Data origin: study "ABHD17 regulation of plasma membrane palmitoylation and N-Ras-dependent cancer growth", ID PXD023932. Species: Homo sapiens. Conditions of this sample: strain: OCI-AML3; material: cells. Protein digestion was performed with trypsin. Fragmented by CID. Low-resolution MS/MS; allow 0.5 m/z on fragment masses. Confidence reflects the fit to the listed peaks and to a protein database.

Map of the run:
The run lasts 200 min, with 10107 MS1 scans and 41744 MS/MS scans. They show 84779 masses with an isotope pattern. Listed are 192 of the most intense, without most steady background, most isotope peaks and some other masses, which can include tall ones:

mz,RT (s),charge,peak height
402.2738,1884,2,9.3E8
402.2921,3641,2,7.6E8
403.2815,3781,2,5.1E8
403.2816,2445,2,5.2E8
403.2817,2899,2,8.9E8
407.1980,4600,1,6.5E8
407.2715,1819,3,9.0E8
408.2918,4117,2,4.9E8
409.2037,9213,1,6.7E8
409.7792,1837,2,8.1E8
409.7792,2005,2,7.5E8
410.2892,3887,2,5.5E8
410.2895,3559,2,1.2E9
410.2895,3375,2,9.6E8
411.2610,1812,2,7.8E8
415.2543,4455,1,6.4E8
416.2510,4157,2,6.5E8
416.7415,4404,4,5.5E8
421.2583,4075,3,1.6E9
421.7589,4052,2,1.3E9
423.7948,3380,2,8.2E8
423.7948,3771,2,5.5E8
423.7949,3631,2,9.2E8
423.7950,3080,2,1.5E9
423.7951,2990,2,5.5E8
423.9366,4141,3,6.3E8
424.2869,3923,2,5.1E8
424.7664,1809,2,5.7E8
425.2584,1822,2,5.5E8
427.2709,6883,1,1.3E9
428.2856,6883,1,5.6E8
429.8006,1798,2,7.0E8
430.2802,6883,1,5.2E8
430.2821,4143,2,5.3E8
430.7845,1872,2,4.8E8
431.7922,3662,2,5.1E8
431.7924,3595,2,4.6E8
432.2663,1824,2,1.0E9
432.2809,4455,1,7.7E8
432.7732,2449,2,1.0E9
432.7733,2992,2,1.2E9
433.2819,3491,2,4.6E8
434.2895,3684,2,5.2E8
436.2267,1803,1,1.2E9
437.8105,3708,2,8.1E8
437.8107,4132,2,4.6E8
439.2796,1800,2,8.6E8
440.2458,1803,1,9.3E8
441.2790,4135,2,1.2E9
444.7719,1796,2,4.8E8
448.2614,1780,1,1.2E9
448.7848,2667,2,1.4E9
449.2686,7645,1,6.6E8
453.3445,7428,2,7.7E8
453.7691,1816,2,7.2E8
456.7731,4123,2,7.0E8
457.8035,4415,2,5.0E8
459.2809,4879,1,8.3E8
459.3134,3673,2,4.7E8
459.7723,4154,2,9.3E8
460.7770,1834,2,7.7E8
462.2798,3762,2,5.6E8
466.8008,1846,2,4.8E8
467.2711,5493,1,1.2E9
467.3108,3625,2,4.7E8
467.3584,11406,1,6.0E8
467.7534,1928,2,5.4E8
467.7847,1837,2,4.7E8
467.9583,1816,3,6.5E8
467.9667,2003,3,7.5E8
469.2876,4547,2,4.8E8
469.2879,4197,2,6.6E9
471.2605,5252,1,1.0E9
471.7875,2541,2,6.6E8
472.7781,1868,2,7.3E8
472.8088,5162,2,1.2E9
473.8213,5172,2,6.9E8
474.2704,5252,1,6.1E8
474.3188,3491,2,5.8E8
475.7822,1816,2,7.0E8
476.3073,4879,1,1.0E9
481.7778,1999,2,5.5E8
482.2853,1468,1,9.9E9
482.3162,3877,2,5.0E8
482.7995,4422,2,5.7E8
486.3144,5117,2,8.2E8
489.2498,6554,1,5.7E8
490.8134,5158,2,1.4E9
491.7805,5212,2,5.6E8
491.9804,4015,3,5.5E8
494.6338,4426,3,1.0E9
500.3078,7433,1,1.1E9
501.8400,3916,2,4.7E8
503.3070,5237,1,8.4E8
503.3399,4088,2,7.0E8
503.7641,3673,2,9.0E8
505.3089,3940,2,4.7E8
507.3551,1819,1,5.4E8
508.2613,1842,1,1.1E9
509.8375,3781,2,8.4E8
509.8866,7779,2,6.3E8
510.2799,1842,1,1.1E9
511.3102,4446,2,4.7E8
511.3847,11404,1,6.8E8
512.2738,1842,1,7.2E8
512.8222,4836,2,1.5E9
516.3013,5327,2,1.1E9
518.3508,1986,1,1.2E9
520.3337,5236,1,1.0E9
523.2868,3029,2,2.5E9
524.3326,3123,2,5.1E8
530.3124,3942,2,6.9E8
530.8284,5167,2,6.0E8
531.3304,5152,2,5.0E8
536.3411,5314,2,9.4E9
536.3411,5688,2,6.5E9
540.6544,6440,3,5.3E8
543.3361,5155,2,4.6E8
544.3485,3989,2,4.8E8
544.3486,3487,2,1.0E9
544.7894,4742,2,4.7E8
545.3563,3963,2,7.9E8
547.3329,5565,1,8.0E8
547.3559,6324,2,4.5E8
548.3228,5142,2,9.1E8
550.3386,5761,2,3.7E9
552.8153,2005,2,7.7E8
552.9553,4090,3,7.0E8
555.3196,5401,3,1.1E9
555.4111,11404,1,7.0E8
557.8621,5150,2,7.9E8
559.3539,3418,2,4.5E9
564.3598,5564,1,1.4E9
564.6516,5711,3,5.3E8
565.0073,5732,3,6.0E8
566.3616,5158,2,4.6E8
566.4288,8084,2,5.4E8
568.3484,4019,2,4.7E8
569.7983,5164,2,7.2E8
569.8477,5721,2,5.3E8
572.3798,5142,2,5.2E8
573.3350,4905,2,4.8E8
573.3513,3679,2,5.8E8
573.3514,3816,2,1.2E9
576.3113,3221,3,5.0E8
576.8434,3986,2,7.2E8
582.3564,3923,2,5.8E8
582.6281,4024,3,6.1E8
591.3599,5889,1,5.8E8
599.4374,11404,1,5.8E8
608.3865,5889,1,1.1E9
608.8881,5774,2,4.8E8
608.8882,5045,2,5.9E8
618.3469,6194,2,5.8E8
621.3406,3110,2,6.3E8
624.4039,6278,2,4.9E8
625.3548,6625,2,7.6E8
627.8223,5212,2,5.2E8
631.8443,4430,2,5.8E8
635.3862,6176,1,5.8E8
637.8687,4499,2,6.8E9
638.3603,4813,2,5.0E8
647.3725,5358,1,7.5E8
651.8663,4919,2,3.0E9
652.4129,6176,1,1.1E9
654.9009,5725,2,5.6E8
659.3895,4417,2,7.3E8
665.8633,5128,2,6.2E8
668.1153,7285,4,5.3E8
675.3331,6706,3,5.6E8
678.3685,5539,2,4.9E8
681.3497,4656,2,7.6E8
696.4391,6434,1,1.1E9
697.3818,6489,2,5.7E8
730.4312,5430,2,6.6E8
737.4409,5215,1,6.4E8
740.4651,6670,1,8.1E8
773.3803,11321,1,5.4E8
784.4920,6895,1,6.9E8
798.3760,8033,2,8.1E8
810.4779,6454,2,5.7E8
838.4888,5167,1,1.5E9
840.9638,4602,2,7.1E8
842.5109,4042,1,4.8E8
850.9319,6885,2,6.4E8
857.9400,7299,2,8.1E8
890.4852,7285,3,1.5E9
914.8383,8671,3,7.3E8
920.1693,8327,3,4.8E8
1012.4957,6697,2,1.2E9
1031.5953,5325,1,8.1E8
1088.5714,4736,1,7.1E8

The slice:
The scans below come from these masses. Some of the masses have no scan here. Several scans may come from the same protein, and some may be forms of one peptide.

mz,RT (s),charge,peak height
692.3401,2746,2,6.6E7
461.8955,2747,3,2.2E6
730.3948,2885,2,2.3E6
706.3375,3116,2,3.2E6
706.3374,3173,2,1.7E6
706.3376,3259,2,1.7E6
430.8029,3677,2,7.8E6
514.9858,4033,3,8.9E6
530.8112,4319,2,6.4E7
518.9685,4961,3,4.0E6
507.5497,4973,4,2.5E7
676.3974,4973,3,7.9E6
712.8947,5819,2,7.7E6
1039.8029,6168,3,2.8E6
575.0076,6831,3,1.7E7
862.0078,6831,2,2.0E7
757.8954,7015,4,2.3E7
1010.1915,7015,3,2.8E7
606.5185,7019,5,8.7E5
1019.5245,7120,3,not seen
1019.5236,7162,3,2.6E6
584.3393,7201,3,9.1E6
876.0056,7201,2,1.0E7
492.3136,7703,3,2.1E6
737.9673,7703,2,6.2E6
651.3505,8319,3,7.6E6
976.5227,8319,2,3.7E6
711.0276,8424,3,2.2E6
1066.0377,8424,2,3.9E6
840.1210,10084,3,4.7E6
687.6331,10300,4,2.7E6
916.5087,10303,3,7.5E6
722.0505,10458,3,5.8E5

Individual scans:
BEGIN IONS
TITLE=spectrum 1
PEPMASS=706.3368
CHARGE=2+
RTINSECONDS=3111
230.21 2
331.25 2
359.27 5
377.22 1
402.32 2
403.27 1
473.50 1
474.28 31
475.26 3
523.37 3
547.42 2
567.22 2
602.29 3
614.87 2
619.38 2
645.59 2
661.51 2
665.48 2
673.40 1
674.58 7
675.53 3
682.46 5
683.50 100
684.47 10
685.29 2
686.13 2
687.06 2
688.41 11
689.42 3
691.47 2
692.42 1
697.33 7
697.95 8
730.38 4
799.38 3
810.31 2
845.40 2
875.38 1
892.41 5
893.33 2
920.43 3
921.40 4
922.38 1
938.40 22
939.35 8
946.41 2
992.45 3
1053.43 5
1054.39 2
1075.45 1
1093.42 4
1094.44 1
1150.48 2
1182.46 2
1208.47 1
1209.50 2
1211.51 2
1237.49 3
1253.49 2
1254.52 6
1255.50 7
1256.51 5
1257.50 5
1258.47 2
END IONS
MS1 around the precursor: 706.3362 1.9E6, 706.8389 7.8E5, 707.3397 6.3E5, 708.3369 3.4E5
Matched peaks:
567.22	y5
682.46	y6 +S(fo)
810.31	y7 +Q
938.40	y8 +Q
1053.43	y9 +D
359.27	b1 +(tmt)-E
474.28	b2 +D
602.29	b3 +Q
730.38	b4 +Q
845.40	b5 +S(fo)
992.45	b6 +F
1093.42	b7 +T
1150.48	b8 +G
1237.49	b9 +S
920.43	y8-H2O
921.40	y8-NH3
697.33	p-H2O(2+)
475.26	b2+i
922.38	y8-NH3+i
939.35	y8+i
1054.39	y9+i
1094.44	b7+i
Candidates, best first:
1. (tmt)-EDQQS(fo)FTGSR (0.90)
Protein: Linker for activation of T-cells family member 2 (LAT2, Q9GZY6)

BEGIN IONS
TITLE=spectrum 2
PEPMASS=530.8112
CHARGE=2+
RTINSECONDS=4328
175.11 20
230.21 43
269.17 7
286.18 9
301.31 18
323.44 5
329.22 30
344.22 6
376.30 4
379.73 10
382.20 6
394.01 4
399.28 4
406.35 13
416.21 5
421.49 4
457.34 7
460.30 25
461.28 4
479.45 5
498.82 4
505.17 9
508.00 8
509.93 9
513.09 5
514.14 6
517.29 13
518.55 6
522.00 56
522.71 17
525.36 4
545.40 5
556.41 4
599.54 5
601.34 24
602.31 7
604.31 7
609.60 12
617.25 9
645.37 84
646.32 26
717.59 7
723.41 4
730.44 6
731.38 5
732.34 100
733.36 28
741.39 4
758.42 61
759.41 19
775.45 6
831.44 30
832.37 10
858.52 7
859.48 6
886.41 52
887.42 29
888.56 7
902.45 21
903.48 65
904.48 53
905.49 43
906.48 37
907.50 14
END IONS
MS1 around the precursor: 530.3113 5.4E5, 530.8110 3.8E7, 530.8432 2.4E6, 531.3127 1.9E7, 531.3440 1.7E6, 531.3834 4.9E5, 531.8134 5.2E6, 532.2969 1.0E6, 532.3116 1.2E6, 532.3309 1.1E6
Matched peaks:
175.11	y1 +R
416.21	y3 +LQ
601.34	y5 +GQ
732.34	y6 +M
329.22	b1 +(tmt)-V
460.30	b2 +M
517.29	b3 +G
645.37	b4 +Q
758.42	b5 +L
886.41	b6 +Q
286.18	y2-NH3
399.28	y3-NH3
741.39	b5-NH3
730.44	a5
858.52	a6
301.31	a1 or y5(2+)
522.00	p-H2O(2+)
461.28	b2+i
602.31	y5+i
646.32	b4+i
733.36	y6+i
759.41	b5+i
887.42	b6+i
Candidates, best first:
1. (tmt)-VMGQLQR (0.98)
Protein: Linker for activation of T-cells family member 2 (LAT2, Q9GZY6)

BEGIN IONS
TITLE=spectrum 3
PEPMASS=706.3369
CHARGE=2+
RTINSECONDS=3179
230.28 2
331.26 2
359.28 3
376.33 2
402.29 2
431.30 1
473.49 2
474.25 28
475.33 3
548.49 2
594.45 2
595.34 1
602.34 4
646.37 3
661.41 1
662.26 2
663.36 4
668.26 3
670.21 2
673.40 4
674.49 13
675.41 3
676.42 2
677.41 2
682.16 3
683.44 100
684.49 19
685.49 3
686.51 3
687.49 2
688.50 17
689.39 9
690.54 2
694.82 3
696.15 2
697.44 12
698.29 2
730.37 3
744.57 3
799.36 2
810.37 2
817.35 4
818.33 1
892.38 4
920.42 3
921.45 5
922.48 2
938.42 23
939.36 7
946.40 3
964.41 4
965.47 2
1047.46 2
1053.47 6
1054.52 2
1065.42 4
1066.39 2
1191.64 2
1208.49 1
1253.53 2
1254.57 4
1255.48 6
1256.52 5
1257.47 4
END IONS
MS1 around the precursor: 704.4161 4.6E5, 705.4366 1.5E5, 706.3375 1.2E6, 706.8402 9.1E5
The same precursor as scan 1. A modification may sit on another residue here, which would move the fragments between the two sites. Shared peaks include that scan's b1, b2, b3, b4, y7, y8 and y9.
Matched peaks:
810.37	y7
938.42	y8 +Q
1053.47	y9 +D
359.28	b1 +(tmt)-E
474.25	b2 +D
602.34	b3 +Q
730.37	b4 +Q
817.35	b5 +S
964.41	b6 +F
1065.42	b7 +T
920.42	y8-H2O
921.45	y8-NH3
799.36	b5-H2O
946.40	b6-H2O
1047.46	b7-H2O
331.26	a1
697.44	p-H2O(2+)
475.33	b2+i
818.33	b5+i
922.48	y8-NH3+i
939.36	y8+i
965.47	b6+i
1054.52	y9+i
1066.39	b7+i
Candidates, best first:
1. (tmt)-EDQQSFTGS(fo)R (0.80)
2. other (0.20)
Protein: Linker for activation of T-cells family member 2 (LAT2, Q9GZY6), if the peptide is right

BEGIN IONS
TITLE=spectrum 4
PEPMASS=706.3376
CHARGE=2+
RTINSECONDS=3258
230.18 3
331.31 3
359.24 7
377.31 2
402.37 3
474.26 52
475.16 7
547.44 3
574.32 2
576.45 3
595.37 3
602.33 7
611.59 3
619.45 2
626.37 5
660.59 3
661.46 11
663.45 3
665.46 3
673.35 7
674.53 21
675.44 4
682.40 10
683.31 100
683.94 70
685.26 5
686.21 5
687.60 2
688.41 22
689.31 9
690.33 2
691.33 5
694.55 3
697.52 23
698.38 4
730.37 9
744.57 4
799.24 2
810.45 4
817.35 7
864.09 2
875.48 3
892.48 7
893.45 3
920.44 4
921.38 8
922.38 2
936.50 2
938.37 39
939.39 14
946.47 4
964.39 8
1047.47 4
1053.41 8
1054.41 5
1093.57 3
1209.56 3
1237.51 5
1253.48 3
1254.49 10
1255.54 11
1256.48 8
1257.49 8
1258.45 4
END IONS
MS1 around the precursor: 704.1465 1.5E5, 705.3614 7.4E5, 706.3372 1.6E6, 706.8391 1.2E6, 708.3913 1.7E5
Same precursor as scan 1, but 2 min later. A modification may sit on another residue here, which would move the fragments between the two sites. The peaks in common include scan 1's b3, b4, b7, b9, y6, y7, y8 and y9.
Matched peaks:
595.37	y5
682.40	y6 +S
810.45	y7 +Q
938.37	y8 +Q
1053.41	y9 +D
359.24	b1 +(tmt)-E
474.26	b2 +D
602.33	b3 +Q
730.37	b4 +Q
817.35	b5 +S
964.39	b6 +F
1093.57	b7 +T(fo)
1237.51	b9 +GS
920.44	y8-H2O
921.38	y8-NH3
946.47	b6-H2O
331.31	a1
574.32	a3
936.50	a6
1209.56	a9
697.52	p-H2O(2+)
475.16	b2+i
922.38	y8-NH3+i
939.39	y8+i
1054.41	y9+i
Candidates, best first:
1. (tmt)-EDQQSFT(fo)GSR (0.60)
2. (tmt)-EDQQSFTGS(fo)R (0.25)
Same sequence; the site is what is uncertain.
Protein: Linker for activation of T-cells family member 2 (LAT2, Q9GZY6)

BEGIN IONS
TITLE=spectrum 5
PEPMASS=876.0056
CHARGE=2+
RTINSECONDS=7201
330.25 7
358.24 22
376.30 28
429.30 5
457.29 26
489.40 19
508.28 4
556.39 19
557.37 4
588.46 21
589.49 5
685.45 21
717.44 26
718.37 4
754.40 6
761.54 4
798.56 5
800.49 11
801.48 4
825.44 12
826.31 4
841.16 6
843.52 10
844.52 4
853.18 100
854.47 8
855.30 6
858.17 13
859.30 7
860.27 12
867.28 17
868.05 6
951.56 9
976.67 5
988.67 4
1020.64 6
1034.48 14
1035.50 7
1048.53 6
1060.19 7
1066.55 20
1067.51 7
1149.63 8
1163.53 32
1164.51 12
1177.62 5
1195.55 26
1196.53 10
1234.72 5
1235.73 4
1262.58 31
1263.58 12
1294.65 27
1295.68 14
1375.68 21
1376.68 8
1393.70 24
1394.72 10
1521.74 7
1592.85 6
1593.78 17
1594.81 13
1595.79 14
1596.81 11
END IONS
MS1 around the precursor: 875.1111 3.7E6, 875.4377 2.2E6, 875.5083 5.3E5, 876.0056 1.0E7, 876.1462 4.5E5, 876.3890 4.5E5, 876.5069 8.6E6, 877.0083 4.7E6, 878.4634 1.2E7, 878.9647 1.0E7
Matched peaks:
376.30	y1 +K(tmt)
489.40	y2 +I
588.46	y3 +V
717.44	y4 +E
951.56	y6 +AY
1066.55	y7 +S(fo)
1195.55	y8 +E
1294.65	y9 +V
1393.70	y10 +V
358.24	b1 +(tmt)-Q
457.29	b2 +V
556.39	b3 +V
685.45	b4 +E
800.49	b5 +S(fo)
1034.48	b7 +AY
1163.53	b8 +E
1262.58	b9 +V
1375.68	b10 +I
1048.53	y7-H2O
1177.62	y8-H2O
854.47	b6-NH3
330.25	a1
429.30	a2
1234.72	a9
867.28	p-H2O(2+)
557.37	b3+i
589.49	y3+i
718.37	y4+i
801.48	b5+i
1035.50	b7+i
1067.51	y7+i
1164.51	b8+i
1196.53	y8+i
1263.58	b9+i
1295.68	y9+i
1394.72	y10+i
Candidates, best first:
1. (tmt)-QVVES(fo)AYEVIK(tmt) (0.85)
2. other (0.15)
Protein: L-lactate dehydrogenase A chain (LDHA, P00338)

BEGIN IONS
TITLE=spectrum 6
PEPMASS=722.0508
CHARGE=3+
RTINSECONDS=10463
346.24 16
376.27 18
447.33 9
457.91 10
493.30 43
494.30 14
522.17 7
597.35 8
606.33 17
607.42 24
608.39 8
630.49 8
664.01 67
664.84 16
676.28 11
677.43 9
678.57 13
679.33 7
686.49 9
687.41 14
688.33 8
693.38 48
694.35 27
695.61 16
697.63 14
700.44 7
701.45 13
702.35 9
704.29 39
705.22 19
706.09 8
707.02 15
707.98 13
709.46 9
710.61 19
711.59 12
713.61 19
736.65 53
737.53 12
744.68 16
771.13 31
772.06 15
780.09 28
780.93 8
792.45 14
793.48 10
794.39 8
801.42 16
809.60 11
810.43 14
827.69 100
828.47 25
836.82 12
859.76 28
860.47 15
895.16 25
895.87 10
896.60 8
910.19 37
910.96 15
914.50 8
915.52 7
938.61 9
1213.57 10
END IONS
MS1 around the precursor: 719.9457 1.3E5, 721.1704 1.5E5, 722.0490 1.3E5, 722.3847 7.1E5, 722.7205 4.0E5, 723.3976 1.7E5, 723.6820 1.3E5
Matched peaks:
346.24	y3 +GNR
493.30	y4 +F
606.33	y5 +I
693.38	y6 +S
792.45	y7 +V
801.42	b5
914.50	b6 +L
630.49	b9(2+) +DDS(fo)
736.65	b11(2+) +LV
780.09	b12(2+) +S
910.19	b14(2+) +IF
938.61	b15(2+) +G
896.60	b6-H2O
771.13	b12-H2O(2+)
827.69	b13-H2O(2+)
494.30	y4+i
694.35	y6+i
Candidates, best first:
1. (tmt)-ETDLLLDDS(fo)LVSIFGNR (0.35)
2. other (0.65)
Protein: Peroxiredoxin-5, mitochondrial (PRDX5, P30044), if the peptide is right

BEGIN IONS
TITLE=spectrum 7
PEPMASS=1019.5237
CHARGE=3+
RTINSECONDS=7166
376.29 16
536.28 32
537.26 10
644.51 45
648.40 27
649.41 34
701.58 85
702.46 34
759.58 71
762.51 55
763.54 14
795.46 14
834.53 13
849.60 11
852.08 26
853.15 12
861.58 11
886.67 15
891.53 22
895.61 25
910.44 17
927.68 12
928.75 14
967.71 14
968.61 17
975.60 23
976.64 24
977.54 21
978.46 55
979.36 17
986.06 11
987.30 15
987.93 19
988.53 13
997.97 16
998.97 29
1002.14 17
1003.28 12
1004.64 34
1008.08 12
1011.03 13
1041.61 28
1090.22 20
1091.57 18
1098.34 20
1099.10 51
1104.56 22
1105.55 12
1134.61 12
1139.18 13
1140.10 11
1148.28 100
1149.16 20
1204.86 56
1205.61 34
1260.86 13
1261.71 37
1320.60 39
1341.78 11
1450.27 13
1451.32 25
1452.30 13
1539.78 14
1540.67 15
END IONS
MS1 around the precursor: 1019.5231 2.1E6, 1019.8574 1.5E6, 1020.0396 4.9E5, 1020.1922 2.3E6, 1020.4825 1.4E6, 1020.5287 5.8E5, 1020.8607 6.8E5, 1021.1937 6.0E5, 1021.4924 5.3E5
Matched peaks:
376.29	y1 +K(tmt)
536.28	y2 +C(cam)
649.41	y3 +I
762.51	y4 +L
861.58	y5 +V
975.60	y6 +N
1539.78	y11
849.60	b3 +(tmt)-FS(fo)K(tmt)
644.51	b7(2+)
759.58	b9(2+) +DD
852.08	b11(2+) +AN
895.61	b12(2+) +S
1041.61	b14(2+) +YE
1148.28	b16(2+) +NV
1204.86	b17(2+) +L
886.67	b12-H2O(2+)
1139.18	b16-H2O(2+)
1104.56	y7 or y17(2+)
537.26	y2+i
763.54	y4+i
1540.67	y11+i
Candidates, best first:
1. (tmt)-FS(fo)K(tmt)PPEDDDANSYENVLIC(cam)K(tmt) (0.85)
2. other (0.15)
Protein: Linker for activation of T-cells family member 2 (LAT2, Q9GZY6)

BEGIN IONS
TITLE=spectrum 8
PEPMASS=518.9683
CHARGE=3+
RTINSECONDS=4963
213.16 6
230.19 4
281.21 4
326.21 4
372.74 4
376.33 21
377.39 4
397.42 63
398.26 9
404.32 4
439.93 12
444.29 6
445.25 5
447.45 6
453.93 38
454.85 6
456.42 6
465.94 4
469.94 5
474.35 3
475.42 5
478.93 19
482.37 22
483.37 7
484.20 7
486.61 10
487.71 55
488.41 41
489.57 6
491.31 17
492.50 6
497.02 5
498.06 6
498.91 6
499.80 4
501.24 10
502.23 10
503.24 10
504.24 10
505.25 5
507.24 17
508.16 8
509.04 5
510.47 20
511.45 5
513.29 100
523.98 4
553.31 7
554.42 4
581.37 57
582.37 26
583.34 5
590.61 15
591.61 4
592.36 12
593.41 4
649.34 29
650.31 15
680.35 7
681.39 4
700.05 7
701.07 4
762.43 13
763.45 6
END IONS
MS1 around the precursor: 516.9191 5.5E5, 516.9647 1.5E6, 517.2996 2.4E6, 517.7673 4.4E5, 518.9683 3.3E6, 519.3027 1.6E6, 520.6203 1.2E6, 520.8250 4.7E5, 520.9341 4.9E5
Matched peaks:
376.33	y1 +K(tmt)
491.31	y2 +D
592.36	y3 +T
649.34	y4 +G
762.43	y5 +L
487.71	y7(2+) +PD
444.29	b2 +(tmt)-TL
581.37	b3 +H
397.42	b5(2+) +PD
453.93	b6(2+) +L
482.37	b7(2+) +G
590.61	b9(2+) +TD
478.93	y7-H2O(2+)
513.29	p-H2O(3+)
377.39	y1+i
492.50	y2+i
582.37	b3+i
593.41	y3+i
650.31	y4+i
763.45	y5+i
Candidates, best first:
1. (tmt)-TLHPDLGTDK(tmt) (0.99)
Protein: L-lactate dehydrogenase A chain (LDHA, P00338)

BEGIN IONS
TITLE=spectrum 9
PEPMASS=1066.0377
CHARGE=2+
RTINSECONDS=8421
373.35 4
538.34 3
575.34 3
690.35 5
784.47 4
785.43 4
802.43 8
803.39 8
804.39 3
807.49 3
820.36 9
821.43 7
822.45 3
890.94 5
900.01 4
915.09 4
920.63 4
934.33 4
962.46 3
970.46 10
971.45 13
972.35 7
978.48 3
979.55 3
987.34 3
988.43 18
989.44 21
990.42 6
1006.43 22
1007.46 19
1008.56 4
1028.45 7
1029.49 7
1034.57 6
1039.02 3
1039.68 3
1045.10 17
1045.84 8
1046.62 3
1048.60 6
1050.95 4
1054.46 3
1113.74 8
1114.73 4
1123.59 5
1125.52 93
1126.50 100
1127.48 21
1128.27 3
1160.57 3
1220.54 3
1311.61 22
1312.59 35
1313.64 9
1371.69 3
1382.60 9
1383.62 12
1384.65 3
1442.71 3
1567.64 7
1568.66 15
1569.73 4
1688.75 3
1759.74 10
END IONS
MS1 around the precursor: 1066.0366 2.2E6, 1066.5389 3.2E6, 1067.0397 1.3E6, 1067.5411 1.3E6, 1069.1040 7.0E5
Matched peaks:
575.34	y5
690.35	y6 +D
971.45	y9 +PLA
1028.45	y10 +G
1125.52	y11 +P
1311.61	y12 +W
1382.60	y13 +A
1567.64	y15 +GQ
784.47	y15(2+)
820.36	b8
1006.43	b9 +W
1160.57	b11 +PG
802.43	b8-H2O
988.43	b9-H2O
989.44	b9-NH3
978.48	a9
972.35	y9+i
990.42	b9-NH3+i
Candidates, best first:
1. TYSLVGQAWPGPLADMAPTR (0.99)
Protein: Linker for activation of T-cells family member 2 (LAT2, Q9GZY6)

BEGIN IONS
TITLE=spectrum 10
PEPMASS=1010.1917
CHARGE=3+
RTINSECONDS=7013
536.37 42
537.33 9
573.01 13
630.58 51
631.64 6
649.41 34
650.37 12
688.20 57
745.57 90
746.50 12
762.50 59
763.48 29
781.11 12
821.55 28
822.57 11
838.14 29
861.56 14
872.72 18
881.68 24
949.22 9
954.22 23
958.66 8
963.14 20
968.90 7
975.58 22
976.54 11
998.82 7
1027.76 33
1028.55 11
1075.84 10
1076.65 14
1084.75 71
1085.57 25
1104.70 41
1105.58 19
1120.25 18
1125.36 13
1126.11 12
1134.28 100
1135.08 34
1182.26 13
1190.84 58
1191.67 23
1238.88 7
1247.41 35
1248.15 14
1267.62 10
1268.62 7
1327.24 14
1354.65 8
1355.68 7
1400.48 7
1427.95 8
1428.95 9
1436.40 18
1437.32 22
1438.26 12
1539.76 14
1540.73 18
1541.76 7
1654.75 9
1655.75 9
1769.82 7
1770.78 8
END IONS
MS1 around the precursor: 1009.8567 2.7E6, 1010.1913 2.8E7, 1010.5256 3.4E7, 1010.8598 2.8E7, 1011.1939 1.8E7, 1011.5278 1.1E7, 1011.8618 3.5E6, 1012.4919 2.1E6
Relative to scan 7, the neutral mass is about 28.00 Da lighter. The peaks in common include that scan's y2, y3, y4, y5, y6 and y11. Moved by the same mass, divided by the ion's charge: scan 7's b3 to 821.55, b7(2+) to 630.58, b9(2+) to 745.57, b11(2+) to 838.14, b12(2+) to 881.68.
Matched peaks:
536.37	y2 +C(cam)K(tmt)
649.41	y3 +I
762.50	y4 +L
861.56	y5 +V
975.58	y6 +N
1267.62	y8 +YE
1354.65	y9 +S
1539.76	y11 +AN
1654.75	y12 +D
1769.82	y13 +D
821.55	b3 +(tmt)-FSK(tmt)
573.01	b6(2+) +PPE
630.58	b7(2+) +D
688.20	b8(2+) +D
745.57	b9(2+) +D
781.11	b10(2+) +A
838.14	b11(2+) +N
881.68	b12(2+) +S
963.14	b13(2+) +Y
1027.76	b14(2+) +E
1084.75	b15(2+) +N
1134.28	b16(2+) +V
1190.84	b17(2+) +L
1247.41	b18(2+) +I
958.66	y6-NH3
954.22	b13-H2O(2+)
1104.70	y7 or y17(2+)
537.33	y2+i
650.37	y3+i
763.48	y4+i
822.57	b3+i
976.54	y6+i
1268.62	y8+i
1355.68	y9+i
1655.75	y12+i
1770.78	y13+i
Candidates, best first:
1. (tmt)-FSK(tmt)PPEDDDANSYENVLIC(cam)K(tmt) (0.99)
Protein: Linker for activation of T-cells family member 2 (LAT2, Q9GZY6)

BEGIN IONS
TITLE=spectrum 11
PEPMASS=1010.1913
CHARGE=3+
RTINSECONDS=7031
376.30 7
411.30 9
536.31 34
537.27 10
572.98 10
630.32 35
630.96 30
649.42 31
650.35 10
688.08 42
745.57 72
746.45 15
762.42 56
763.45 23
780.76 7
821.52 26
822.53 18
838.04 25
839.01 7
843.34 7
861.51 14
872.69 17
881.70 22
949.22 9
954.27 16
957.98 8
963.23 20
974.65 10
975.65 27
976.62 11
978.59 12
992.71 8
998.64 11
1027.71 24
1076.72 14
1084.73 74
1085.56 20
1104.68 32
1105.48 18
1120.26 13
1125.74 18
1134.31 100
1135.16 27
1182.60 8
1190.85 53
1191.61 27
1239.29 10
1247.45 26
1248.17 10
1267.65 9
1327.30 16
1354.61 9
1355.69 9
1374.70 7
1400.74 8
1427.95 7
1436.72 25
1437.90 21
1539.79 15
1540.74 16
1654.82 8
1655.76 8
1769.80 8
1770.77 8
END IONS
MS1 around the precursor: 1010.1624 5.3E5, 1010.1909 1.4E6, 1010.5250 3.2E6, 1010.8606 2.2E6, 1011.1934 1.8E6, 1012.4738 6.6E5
Same precursor as scan 10 and at about the same time. The peaks in common include scan 10's y4, y5, y6, y8, y9, y11, y12 and y13.
Matched peaks:
376.30	y1 +K(tmt)
536.31	y2 +C(cam)
649.42	y3 +I
762.42	y4 +L
861.51	y5 +V
975.65	y6 +N
1104.68	y7 +E
1267.65	y8 +Y
1354.61	y9 +S
1539.79	y11 +AN
1654.82	y12 +D
1769.80	y13 +D
821.52	b3 +(tmt)-FSK(tmt)
411.30	b3(2+)
572.98	b6(2+) +PPE
630.32	b7(2+) +D
1374.70	b8 +D
688.08	b8(2+)
745.57	b9(2+) +D
780.76	b10(2+) +A
838.04	b11(2+) +N
881.70	b12(2+) +S
963.23	b13(2+) +Y
1027.71	b14(2+) +E
1084.73	b15(2+) +N
1134.31	b16(2+) +V
1190.85	b17(2+) +L
1247.45	b18(2+) +I
1327.30	b19(2+) +C(cam)
872.69	b12-H2O(2+)
998.64	b5-NH3 or y15-H2O(2+)
537.27	y2+i
650.35	y3+i
763.45	y4+i
976.62	y6+i
1105.48	y7+i
1355.69	y9+i
1540.74	y11+i
1655.76	y12+i
1770.77	y13+i
Candidates, best first:
1. (tmt)-FSK(tmt)PPEDDDANSYENVLIC(cam)K(tmt) (0.99)
Protein: Linker for activation of T-cells family member 2 (LAT2, Q9GZY6)

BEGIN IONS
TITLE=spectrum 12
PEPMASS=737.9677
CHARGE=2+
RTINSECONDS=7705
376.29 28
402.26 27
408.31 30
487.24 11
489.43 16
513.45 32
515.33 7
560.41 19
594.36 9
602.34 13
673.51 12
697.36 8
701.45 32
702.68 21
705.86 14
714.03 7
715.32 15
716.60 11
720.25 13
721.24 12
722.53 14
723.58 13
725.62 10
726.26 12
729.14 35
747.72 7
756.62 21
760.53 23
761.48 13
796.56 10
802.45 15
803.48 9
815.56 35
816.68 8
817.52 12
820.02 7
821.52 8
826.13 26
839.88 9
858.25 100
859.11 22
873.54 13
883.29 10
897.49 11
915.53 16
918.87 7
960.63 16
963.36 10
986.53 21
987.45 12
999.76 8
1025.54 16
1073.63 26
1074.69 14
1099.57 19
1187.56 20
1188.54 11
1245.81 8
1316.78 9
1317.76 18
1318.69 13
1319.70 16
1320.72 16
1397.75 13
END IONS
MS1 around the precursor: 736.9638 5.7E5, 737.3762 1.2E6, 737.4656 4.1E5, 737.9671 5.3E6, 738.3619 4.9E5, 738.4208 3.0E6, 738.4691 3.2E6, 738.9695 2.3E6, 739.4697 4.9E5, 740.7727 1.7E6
Matched peaks:
376.29	y1 +K(tmt)
489.43	y2 +L
560.41	y3 +A
673.51	y4 +L
760.53	y5 +S
873.54	y6 +L
960.63	y7 +S
1073.63	y8 +L
402.26	b2 +(tmt)-GD
515.33	b3 +L
602.34	b4 +S
715.32	b5 +L
802.45	b6 +S
915.53	b7 +L
986.53	b8 +A
1099.57	b9 +L
697.36	b5-H2O
897.49	b7-H2O
487.24	a3
729.14	p-H2O(2+)
761.48	y5+i
803.48	b6+i
987.45	b8+i
1074.69	y8+i
Candidates, best first:
1. (tmt)-GDLSLSLALK(tmt) (0.99)
Protein: Linker for activation of T-cells family member 2 (LAT2, Q9GZY6)

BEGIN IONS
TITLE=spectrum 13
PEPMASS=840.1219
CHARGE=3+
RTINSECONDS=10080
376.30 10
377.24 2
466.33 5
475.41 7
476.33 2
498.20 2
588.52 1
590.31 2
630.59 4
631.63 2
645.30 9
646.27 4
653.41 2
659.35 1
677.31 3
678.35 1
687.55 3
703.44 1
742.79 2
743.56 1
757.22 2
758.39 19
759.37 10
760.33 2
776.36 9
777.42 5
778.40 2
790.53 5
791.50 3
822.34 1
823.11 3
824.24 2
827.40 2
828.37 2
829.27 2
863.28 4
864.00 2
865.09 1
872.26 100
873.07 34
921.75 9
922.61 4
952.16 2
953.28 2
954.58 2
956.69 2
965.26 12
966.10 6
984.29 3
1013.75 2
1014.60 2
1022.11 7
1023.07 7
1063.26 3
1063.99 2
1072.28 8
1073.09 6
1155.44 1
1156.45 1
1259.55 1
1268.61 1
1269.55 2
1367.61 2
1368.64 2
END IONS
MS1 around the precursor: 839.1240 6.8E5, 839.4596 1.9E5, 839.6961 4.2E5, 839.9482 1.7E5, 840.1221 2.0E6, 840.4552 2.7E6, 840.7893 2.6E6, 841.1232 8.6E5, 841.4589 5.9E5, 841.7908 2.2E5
Matched peaks:
376.30	y1 +K(tmt)
475.41	y2 +V
790.53	y5 +SDL
872.26	y14(2+)
921.75	y15(2+) +V
965.26	y16(2+) +S
590.31	b5
677.31	b6 +S
776.36	b7 +V
1072.28	b20(2+)
758.39	b7-H2O
377.24	y1+i
476.33	y2+i
678.35	b6+i
759.37	b7-H2O+i
777.42	b7+i
791.50	y5+i
Candidates, best first:
1. DDVFLSVPC(cam)ILGQNGISDLVK(tmt) (0.99)
Protein: L-lactate dehydrogenase A chain (LDHA, P00338)

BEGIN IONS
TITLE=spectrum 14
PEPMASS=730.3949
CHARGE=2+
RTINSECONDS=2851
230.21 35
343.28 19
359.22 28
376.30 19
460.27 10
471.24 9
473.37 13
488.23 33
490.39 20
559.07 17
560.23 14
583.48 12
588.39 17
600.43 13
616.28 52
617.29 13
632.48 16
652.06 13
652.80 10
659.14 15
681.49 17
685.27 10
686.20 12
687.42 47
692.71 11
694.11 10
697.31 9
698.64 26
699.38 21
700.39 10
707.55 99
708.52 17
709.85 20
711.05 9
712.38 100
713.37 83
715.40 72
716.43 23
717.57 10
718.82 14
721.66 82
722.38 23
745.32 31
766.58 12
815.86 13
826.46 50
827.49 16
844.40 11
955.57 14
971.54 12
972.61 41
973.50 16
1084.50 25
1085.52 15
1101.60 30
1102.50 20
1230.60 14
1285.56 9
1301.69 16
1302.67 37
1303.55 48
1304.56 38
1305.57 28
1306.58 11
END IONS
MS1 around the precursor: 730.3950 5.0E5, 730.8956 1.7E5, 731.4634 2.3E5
Matched peaks:
376.30	y1 +K(tmt)
490.39	y2 +N
715.40	y4 +PQ
844.40	y5 +T(fo)
972.61	y6 +Q
1101.60	y7 +E
359.22	b1 +(tmt)-E
488.23	b2 +E
616.28	b3 +Q
745.32	b4 +T(fo)
1084.50	b7 +PQN
600.43	y3-H2O
460.27	a2
588.39	a3
721.66	p-H2O(2+)
617.29	b3+i
716.43	y4+i
973.50	y6+i
1085.52	b7+i
1102.50	y7+i
Candidates, best first:
1. (tmt)-EEQT(fo)PQNK(tmt) (0.90)
Protein: L-lactate dehydrogenase A chain (LDHA, P00338)

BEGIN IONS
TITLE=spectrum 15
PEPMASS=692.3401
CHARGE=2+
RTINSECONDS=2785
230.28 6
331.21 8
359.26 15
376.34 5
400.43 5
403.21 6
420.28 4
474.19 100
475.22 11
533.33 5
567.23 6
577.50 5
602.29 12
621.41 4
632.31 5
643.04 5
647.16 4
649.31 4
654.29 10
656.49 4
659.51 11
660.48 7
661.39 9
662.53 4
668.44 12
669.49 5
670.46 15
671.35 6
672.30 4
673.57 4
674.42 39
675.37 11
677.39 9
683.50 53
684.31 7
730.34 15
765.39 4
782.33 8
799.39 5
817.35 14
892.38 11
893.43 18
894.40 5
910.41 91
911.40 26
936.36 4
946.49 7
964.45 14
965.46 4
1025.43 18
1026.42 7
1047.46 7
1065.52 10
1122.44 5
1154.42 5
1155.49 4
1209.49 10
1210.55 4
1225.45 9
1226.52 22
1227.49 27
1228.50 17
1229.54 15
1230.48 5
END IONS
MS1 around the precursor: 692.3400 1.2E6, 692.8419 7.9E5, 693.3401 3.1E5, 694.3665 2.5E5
Relative to scan 1, this peptide measures about 27.99 Da lighter. The peaks in common include that scan's b1, b2, b3, b4 and y5. Shifted by that mass: scan 1's b5 to 817.35, b6 to 964.45, b7 to 1065.52, b8 to 1122.44, b9 to 1209.49.
Matched peaks:
420.28	y4
567.23	y5 +F
654.29	y6 +S
782.33	y7 +Q
910.41	y8 +Q
1025.43	y9 +D
359.26	b1 +(tmt)-E
474.19	b2 +D
602.29	b3 +Q
730.34	b4 +Q
817.35	b5 +S
964.45	b6 +F
1065.52	b7 +T
1122.44	b8 +G
1209.49	b9 +S
403.21	y4-NH3
765.39	y7-NH3
892.38	y8-H2O
893.43	y8-NH3
799.39	b5-H2O
946.49	b6-H2O
1047.46	b7-H2O
331.21	a1
683.50	p-H2O(2+)
475.22	b2+i
894.40	y8-NH3+i
911.40	y8+i
965.46	b6+i
1026.42	y9+i
1210.55	b9+i
Candidates, best first:
1. (tmt)-EDQQSFTGSR (0.99)
Protein: Linker for activation of T-cells family member 2 (LAT2, Q9GZY6)

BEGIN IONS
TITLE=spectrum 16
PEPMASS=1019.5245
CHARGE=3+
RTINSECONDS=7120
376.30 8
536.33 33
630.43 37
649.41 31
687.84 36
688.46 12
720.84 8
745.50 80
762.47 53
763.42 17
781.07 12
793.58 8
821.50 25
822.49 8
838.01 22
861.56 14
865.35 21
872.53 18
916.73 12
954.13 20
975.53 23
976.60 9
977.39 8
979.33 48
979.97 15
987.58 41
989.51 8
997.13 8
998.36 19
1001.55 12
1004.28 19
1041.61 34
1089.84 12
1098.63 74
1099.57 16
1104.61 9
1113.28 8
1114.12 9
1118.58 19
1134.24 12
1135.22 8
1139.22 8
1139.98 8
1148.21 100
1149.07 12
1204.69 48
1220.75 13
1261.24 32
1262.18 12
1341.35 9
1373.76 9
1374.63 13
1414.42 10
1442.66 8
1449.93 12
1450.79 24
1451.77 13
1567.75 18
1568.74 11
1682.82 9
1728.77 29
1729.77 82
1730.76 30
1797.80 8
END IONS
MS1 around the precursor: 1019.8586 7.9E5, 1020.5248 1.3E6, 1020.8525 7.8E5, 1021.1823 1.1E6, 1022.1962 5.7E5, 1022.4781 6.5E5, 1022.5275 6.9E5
The same precursor as scan 7. A modification may sit on another residue here, which would move the fragments between the two sites. Recurring here: that scan's b16(2+), b17(2+), y1, y2, y3, y4, y5 and y6.
Matched peaks:
376.30	y1 +K(tmt)
536.33	y2 +C(cam)
649.41	y3 +I
762.47	y4 +L
861.56	y5 +V
975.53	y6 +N
1104.61	y7 +E
1567.75	y11
1682.82	y12 +D
1797.80	y13 +D
1118.58	y17(2+)
865.35	y18(3+) +K(tmt)
821.50	b3 +(tmt)-FSK(tmt)
630.43	b7(2+)
1374.63	b8 +D
687.84	b8(2+)
745.50	b9(2+) +D
781.07	b10(2+) +A
838.01	b11(2+) +N
1041.61	b14(2+) +S(fo)YE
1098.63	b15(2+) +N
1148.21	b16(2+) +V
1204.69	b17(2+) +L
1261.24	b18(2+) +I
1341.35	b19(2+) +C(cam)
1139.22	b16-H2O(2+)
793.58	a3
763.42	y4+i
822.49	b3+i
976.60	y6+i
1568.74	y11+i
Candidates, best first:
1. (tmt)-FSK(tmt)PPEDDDANS(fo)YENVLIC(cam)K(tmt) (0.85)
2. other (0.15)
Protein: Linker for activation of T-cells family member 2 (LAT2, Q9GZY6)

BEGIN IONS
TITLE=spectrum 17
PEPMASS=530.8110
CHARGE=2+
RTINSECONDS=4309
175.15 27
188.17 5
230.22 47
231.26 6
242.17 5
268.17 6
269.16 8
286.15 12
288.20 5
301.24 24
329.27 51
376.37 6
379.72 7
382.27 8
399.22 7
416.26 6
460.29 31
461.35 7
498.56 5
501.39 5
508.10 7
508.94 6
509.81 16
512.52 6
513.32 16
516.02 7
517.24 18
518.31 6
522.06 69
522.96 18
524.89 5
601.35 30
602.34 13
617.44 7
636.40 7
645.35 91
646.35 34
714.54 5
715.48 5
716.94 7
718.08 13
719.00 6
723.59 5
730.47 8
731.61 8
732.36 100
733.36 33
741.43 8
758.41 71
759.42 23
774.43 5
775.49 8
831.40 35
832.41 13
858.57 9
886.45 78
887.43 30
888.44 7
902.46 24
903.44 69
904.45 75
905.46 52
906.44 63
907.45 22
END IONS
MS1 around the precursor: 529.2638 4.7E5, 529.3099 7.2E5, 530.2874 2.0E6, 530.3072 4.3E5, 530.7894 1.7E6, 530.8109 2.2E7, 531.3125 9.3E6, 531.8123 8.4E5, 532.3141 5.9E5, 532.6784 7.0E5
Same precursor as scan 2 and at about the same time. Shared peaks include scan 2's b3, b4, b5, b6, y1, y3, y5 and y6.
Matched peaks:
175.15	y1 +R
416.26	y3 +LQ
601.35	y5 +GQ
732.36	y6 +M
329.27	b1 +(tmt)-V
460.29	b2 +M
517.24	b3 +G
645.35	b4 +Q
758.41	b5 +L
886.45	b6 +Q
286.15	y2-NH3
399.22	y3-NH3
741.43	b5-NH3
301.24	a1
617.44	a4
730.47	a5
522.06	p-H2O(2+)
461.35	b2+i
518.31	b3+i
602.34	y5+i
646.35	b4+i
733.36	y6+i
759.42	b5+i
887.43	b6+i
Candidates, best first:
1. (tmt)-VMGQLQR (0.99)
Protein: Linker for activation of T-cells family member 2 (LAT2, Q9GZY6)

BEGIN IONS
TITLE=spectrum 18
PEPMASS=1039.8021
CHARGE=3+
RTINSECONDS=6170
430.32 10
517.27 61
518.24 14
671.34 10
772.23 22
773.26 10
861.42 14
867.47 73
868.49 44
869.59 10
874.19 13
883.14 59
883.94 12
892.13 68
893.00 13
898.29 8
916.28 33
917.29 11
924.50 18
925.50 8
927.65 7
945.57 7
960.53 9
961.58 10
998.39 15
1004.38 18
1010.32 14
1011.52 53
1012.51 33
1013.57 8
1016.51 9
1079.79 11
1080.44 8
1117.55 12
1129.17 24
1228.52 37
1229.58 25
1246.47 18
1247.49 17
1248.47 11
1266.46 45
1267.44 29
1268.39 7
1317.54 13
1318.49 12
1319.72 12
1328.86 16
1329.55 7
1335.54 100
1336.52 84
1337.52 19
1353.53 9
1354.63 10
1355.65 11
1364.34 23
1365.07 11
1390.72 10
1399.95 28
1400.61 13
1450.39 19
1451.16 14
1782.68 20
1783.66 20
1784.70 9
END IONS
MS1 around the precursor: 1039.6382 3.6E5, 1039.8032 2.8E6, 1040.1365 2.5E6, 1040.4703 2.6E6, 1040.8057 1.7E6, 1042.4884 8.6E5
Matched peaks:
861.42	y9
960.53	y10 +V
1335.54	y13 +PDY
430.32	b2 +(tmt)-EA
517.27	b3 +S
671.34	b5 +PG
867.47	b7 +PV
924.50	b8 +G
1011.52	b9 +S
1782.68	b16
892.13	b16(2+)
998.39	b18(2+) +PD
1079.79	b19(2+) +Y
1129.17	b20(2+) +V
1328.86	b24(2+)
1364.34	b25(2+) +A
1399.95	b26(2+) +A
1450.39	b27(2+) +T
1317.54	y13-H2O
883.14	b16-H2O(2+)
1319.72	b24-H2O(2+)
1390.72	b26-H2O(2+)
518.24	b3+i
868.49	b7+i
925.50	b8+i
1012.51	b9+i
1318.49	y13-H2O+i
1336.52	y13+i
1783.66	b16+i
Candidates, best first:
1. (tmt)-EASPGPVGSPDEEDGEPDYVNGEVAATEA (0.90)
Protein: Linker for activation of T-cells family member 2 (LAT2, Q9GZY6)

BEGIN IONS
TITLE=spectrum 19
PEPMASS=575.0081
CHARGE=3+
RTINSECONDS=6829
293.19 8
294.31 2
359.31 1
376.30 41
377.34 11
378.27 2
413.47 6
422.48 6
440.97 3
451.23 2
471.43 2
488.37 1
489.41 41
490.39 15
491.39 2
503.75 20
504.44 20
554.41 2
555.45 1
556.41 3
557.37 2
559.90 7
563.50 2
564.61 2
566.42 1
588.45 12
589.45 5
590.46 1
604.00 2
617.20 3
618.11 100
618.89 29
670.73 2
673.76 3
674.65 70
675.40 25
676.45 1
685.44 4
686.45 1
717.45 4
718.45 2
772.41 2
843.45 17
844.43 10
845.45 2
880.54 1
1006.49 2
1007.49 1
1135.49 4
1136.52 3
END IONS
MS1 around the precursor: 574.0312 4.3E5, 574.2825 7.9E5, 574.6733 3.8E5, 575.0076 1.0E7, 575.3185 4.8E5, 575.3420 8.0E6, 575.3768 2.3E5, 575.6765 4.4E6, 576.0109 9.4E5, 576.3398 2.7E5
Relative to scan 5, the neutral mass is about 27.99 Da lighter. Recurring here: that scan's b3, b4, y1, y2, y3 and y4. Shifted by that mass: scan 5's b8 to 1135.49.
Matched peaks:
376.30	y1 +K(tmt)
489.41	y2 +I
588.45	y3 +V
717.45	y4 +E
880.54	y5 +Y
440.97	y5(2+)
556.41	b3 +(tmt)-QVV
685.44	b4 +E
843.45	b6 +SA
422.48	b6(2+)
503.75	b7(2+) +Y
1135.49	b8 +E
618.11	b9(2+) +V
674.65	b10(2+) +I
471.43	y2-H2O
413.47	b6-H2O(2+)
377.34	y1+i
490.39	y2+i
589.45	y3+i
686.45	b4+i
718.45	y4+i
844.43	b6+i
1136.52	b8+i
Candidates, best first:
1. (tmt)-QVVESAYEVIK(tmt) (0.99)
Protein: L-lactate dehydrogenase A chain (LDHA, P00338)

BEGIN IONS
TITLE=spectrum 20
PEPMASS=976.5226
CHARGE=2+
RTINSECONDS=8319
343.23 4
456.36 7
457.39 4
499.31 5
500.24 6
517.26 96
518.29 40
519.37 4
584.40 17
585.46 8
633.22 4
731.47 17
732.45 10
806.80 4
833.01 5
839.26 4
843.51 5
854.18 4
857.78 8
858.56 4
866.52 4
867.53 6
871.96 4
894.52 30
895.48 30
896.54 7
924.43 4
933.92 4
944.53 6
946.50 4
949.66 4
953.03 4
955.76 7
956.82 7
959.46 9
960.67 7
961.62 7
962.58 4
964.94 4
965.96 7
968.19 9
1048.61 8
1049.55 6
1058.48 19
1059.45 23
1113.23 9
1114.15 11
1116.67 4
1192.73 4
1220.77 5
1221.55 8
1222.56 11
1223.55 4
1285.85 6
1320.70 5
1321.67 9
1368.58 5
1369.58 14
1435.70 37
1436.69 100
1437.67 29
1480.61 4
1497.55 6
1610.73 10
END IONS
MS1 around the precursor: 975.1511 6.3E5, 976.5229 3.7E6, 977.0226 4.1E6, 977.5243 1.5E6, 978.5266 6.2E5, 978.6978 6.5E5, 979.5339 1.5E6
Matched peaks:
517.26	y5
1058.48	y10
1221.55	y11 +Y
1368.58	y12 +F
343.23	b1 +(tmt)-L
456.36	b2 +L
584.40	b3 +Q
731.47	b4 +F
894.52	b5 +Y
1320.70	b9
1435.70	b10 +D
499.31	y5-H2O
500.24	y5-NH3
866.52	a5
518.29	y5+i
585.46	b3+i
732.45	b4+i
Candidates, best first:
1. (tmt)-LLQFYPSLEDPASSR (0.99)
Protein: Linker for activation of T-cells family member 2 (LAT2, Q9GZY6)

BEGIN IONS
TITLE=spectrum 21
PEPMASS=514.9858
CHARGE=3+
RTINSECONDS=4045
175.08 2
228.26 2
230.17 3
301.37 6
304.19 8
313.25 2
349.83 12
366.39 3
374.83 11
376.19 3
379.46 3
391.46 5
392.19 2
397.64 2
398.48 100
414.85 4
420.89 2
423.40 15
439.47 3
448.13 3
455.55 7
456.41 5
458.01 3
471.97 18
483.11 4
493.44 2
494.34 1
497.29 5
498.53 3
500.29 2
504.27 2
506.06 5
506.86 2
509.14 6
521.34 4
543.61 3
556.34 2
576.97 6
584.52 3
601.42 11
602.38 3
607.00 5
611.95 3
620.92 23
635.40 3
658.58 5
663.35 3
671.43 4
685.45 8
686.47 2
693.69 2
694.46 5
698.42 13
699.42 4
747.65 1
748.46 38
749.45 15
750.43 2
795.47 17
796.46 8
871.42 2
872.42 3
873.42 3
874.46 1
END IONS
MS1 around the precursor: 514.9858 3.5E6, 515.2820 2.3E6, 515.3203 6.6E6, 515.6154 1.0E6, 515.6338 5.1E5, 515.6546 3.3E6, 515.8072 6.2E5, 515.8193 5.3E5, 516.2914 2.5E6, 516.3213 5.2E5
Matched peaks:
376.19	y1 +K(tmt)
504.27	y2 +Q
601.42	y3 +P
748.46	y4 +M(ox)
374.83	y4(2+)
658.58	b2 +(tmt)-AK(tmt)
795.47	b3 +H
398.48	b3(2+)
471.97	b4(2+) +M(ox)
602.38	y3+i
749.45	y4+i
796.46	b3+i
Candidates, best first:
1. (tmt)-AK(tmt)HM(ox)PQK(tmt) (0.98)
Protein: Leucine-rich repeat transmembrane protein CCDC168 (CCDC168, Q8NDH2)

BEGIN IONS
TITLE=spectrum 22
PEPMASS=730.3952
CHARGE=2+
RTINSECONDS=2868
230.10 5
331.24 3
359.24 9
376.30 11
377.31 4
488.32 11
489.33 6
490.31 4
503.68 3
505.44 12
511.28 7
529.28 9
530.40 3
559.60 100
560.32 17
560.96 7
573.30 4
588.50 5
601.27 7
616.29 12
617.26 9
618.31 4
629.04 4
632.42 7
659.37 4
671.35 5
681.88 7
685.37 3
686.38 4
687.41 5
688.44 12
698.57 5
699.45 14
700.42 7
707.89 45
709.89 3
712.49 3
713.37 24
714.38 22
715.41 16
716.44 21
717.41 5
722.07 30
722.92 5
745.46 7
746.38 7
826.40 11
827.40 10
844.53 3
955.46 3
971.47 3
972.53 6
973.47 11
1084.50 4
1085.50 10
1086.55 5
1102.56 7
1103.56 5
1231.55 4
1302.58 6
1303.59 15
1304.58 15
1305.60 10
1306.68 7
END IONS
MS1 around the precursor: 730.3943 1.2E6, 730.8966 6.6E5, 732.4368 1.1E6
The same precursor as scan 14 and at about the same time. Shared peaks include scan 14's b3, b4, b7, y1, y2, y4, y5 and y6.
Matched peaks:
376.30	y1 +K(tmt)
490.31	y2 +N
715.41	y4 +PQ
844.53	y5 +T(fo)
972.53	y6 +Q
359.24	b1 +(tmt)-E
488.32	b2 +E
616.29	b3 +Q
745.46	b4 +T(fo)
1084.50	b7 +PQN
601.27	y3-NH3
826.40	y5-H2O
955.46	y6-NH3
331.24	a1
377.31	y1+i
Candidates, best first:
1. (tmt)-EEQT(fo)PQNK(tmt) (0.85)
2. other (0.15)
Protein: L-lactate dehydrogenase A chain (LDHA, P00338)

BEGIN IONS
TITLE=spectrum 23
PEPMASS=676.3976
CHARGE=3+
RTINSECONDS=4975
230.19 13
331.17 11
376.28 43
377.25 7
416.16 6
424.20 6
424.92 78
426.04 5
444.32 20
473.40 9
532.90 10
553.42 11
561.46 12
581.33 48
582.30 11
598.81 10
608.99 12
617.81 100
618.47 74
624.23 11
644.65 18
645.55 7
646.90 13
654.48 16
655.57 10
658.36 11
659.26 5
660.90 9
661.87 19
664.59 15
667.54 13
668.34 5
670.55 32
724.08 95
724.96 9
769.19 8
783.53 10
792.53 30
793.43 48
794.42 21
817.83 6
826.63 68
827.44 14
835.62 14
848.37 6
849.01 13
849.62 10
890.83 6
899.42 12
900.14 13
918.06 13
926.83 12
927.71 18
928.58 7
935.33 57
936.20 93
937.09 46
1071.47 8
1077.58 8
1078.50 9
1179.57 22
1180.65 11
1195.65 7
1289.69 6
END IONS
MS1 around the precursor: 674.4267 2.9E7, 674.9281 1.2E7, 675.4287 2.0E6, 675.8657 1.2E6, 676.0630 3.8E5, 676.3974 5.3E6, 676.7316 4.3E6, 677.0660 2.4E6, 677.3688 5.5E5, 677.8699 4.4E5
Relative to scan 8, this peptide measures about 472.29 Da heavier. The peaks in common include that scan's b2, b3 and y1. Moved by the same mass, divided by the ion's charge: that scan's b9(2+) to 826.63 (b11(2+) here), y7(2+) to 724.08 (y9(2+) here).
Matched peaks:
376.28	y1 +K(tmt)
424.92	y3(2+) +K(tmt)D
561.46	y6(2+) +GTD
617.81	y7(2+) +L
724.08	y9(2+) +PD
792.53	y10(2+) +H
849.01	y11(2+) +L
331.17	b1 +(tmt)-T
444.32	b2 +L
581.33	b3 +H
793.43	b5 +PD
1179.57	b9
769.19	b10(2+) +K(tmt)
826.63	b11(2+) +D
608.99	y7-H2O(2+)
783.53	y10-H2O(2+)
553.42	a3
532.90	b8(2+) or y5(2+)
670.55	p-H2O(3+)
377.25	y1+i
582.30	b3+i
794.42	b5+i
1180.65	b9+i
Candidates, best first:
1. (tmt)-TLHPDLGTDK(tmt)DK(tmt) (0.99)
Protein: L-lactate dehydrogenase A chain (LDHA, P00338)

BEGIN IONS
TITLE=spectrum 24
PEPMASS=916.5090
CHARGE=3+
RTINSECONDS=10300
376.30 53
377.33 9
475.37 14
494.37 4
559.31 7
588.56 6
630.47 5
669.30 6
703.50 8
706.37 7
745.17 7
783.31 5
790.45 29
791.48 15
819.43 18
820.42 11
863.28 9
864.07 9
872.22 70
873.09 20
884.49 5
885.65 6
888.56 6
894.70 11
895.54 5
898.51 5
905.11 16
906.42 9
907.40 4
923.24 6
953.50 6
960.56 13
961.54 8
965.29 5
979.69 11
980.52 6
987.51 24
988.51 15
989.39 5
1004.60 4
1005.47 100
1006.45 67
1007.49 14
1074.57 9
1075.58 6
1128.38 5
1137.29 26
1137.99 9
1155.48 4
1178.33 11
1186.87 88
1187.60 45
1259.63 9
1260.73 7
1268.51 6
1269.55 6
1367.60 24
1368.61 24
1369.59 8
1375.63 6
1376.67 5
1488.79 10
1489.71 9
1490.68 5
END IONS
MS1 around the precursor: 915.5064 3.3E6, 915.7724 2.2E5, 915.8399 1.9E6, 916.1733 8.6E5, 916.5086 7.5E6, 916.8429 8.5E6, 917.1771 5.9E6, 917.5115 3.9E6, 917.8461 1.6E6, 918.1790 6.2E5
Compared with scan 13, this peptide measures about 229.16 Da heavier. Shared peaks include scan 13's y1, y2, y5, y14(2+) and y16(2+). Shifted by that mass, divided by the ion's charge: that scan's b5 to 819.43, b6 to 906.42, b7 to 1005.47, b20(2+) to 1186.87.
Matched peaks:
376.30	y1 +K(tmt)
475.37	y2 +V
588.56	y3 +L
703.50	y4 +D
790.45	y5 +S
960.56	y7 +GI
1259.63	y10 +GQN
630.47	y10(2+)
872.22	y14(2+)
965.29	y16(2+) +SV
559.31	b3 +(tmt)-DDV
706.37	b4 +F
819.43	b5 +L
906.42	b6 +S
1005.47	b7 +V
1375.63	b10 +PC(cam)I
1488.79	b11 +L
894.70	b14(2+) +GQN
979.69	b16(2+) +GI
1137.29	b19(2+) +SDL
1186.87	b20(2+) +V
987.51	b7-H2O
1074.57	y8 or a8
377.33	y1+i
820.42	b5+i
907.40	b6+i
961.54	y7+i
988.51	b7-H2O+i
1006.45	b7+i
1260.73	y10+i
1376.67	b10+i
1489.71	b11+i
Candidates, best first:
1. (tmt)-DDVFLSVPC(cam)ILGQNGISDLVK(tmt) (0.99)
Protein: L-lactate dehydrogenase A chain (LDHA, P00338)

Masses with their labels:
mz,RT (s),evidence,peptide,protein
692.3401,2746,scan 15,(tmt)-EDQQSFTGSR,LAT2
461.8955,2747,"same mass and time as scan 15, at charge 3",(tmt)-EDQQSFTGSR,LAT2
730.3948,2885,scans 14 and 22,(tmt)-EEQT(fo)PQNK(tmt),LDHA
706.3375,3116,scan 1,(tmt)-EDQQS(fo)FTGSR,LAT2
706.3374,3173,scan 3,(tmt)-EDQQSFTGS(fo)R (uncertain),"LAT2, if the peptide is right"
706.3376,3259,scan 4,(tmt)-EDQQSFT(fo)GSR (site uncertain),LAT2
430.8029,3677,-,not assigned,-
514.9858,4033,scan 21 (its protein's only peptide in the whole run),(tmt)-AK(tmt)HM(ox)PQK(tmt),CCDC168 (rests on one peptide)
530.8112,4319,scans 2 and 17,(tmt)-VMGQLQR,LAT2
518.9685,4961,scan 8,(tmt)-TLHPDLGTDK(tmt),LDHA
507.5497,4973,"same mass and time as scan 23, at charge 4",(tmt)-TLHPDLGTDK(tmt)DK(tmt),LDHA
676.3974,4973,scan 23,(tmt)-TLHPDLGTDK(tmt)DK(tmt),LDHA
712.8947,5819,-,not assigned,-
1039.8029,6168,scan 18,(tmt)-EASPGPVGSPDEEDGEPDYVNGEVAATEA,LAT2
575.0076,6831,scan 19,(tmt)-QVVESAYEVIK(tmt),LDHA
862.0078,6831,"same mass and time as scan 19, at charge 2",(tmt)-QVVESAYEVIK(tmt),LDHA
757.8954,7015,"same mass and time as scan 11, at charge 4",(tmt)-FSK(tmt)PPEDDDANSYENVLIC(cam)K(tmt),LAT2
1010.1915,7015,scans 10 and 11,(tmt)-FSK(tmt)PPEDDDANSYENVLIC(cam)K(tmt),LAT2
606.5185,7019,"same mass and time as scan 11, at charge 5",(tmt)-FSK(tmt)PPEDDDANSYENVLIC(cam)K(tmt),LAT2
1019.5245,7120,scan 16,(tmt)-FSK(tmt)PPEDDDANS(fo)YENVLIC(cam)K(tmt),LAT2
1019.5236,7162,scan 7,(tmt)-FS(fo)K(tmt)PPEDDDANSYENVLIC(cam)K(tmt),LAT2
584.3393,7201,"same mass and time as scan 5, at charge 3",(tmt)-QVVES(fo)AYEVIK(tmt),LDHA
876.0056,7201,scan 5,(tmt)-QVVES(fo)AYEVIK(tmt),LDHA
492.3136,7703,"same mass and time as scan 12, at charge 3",(tmt)-GDLSLSLALK(tmt),LAT2
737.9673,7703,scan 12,(tmt)-GDLSLSLALK(tmt),LAT2
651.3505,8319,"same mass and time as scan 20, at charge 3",(tmt)-LLQFYPSLEDPASSR,LAT2
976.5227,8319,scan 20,(tmt)-LLQFYPSLEDPASSR,LAT2
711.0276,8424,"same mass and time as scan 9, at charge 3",TYSLVGQAWPGPLADMAPTR,LAT2
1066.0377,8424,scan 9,TYSLVGQAWPGPLADMAPTR,LAT2
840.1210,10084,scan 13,DDVFLSVPC(cam)ILGQNGISDLVK(tmt),LDHA
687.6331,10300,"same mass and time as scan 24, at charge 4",(tmt)-DDVFLSVPC(cam)ILGQNGISDLVK(tmt),LDHA
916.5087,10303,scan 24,(tmt)-DDVFLSVPC(cam)ILGQNGISDLVK(tmt),LDHA
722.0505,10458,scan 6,(tmt)-ETDLLLDDS(fo)LVSIFGNR (only a guess),"PRDX5, if the peptide is right"

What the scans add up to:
- Scans 1, 2, 4, 7, 9, 10, 11, 12, 15, 16, 17, 18 and 20: 7 peptides of Linker for activation of T-cells family member 2 (LAT2, Q9GZY6). These scans cover residues 47-76, 80-94, 124-143, 162-171 and 208-243 of its 243 residues. Scan 3 may belong here too.
- Scans 5, 8, 13, 14, 19, 22, 23 and 24: 5 peptides of L-lactate dehydrogenase A chain (LDHA, P00338). These scans cover residues 15-22, 213-224, 233-243 and 285-305 of its 332 residues.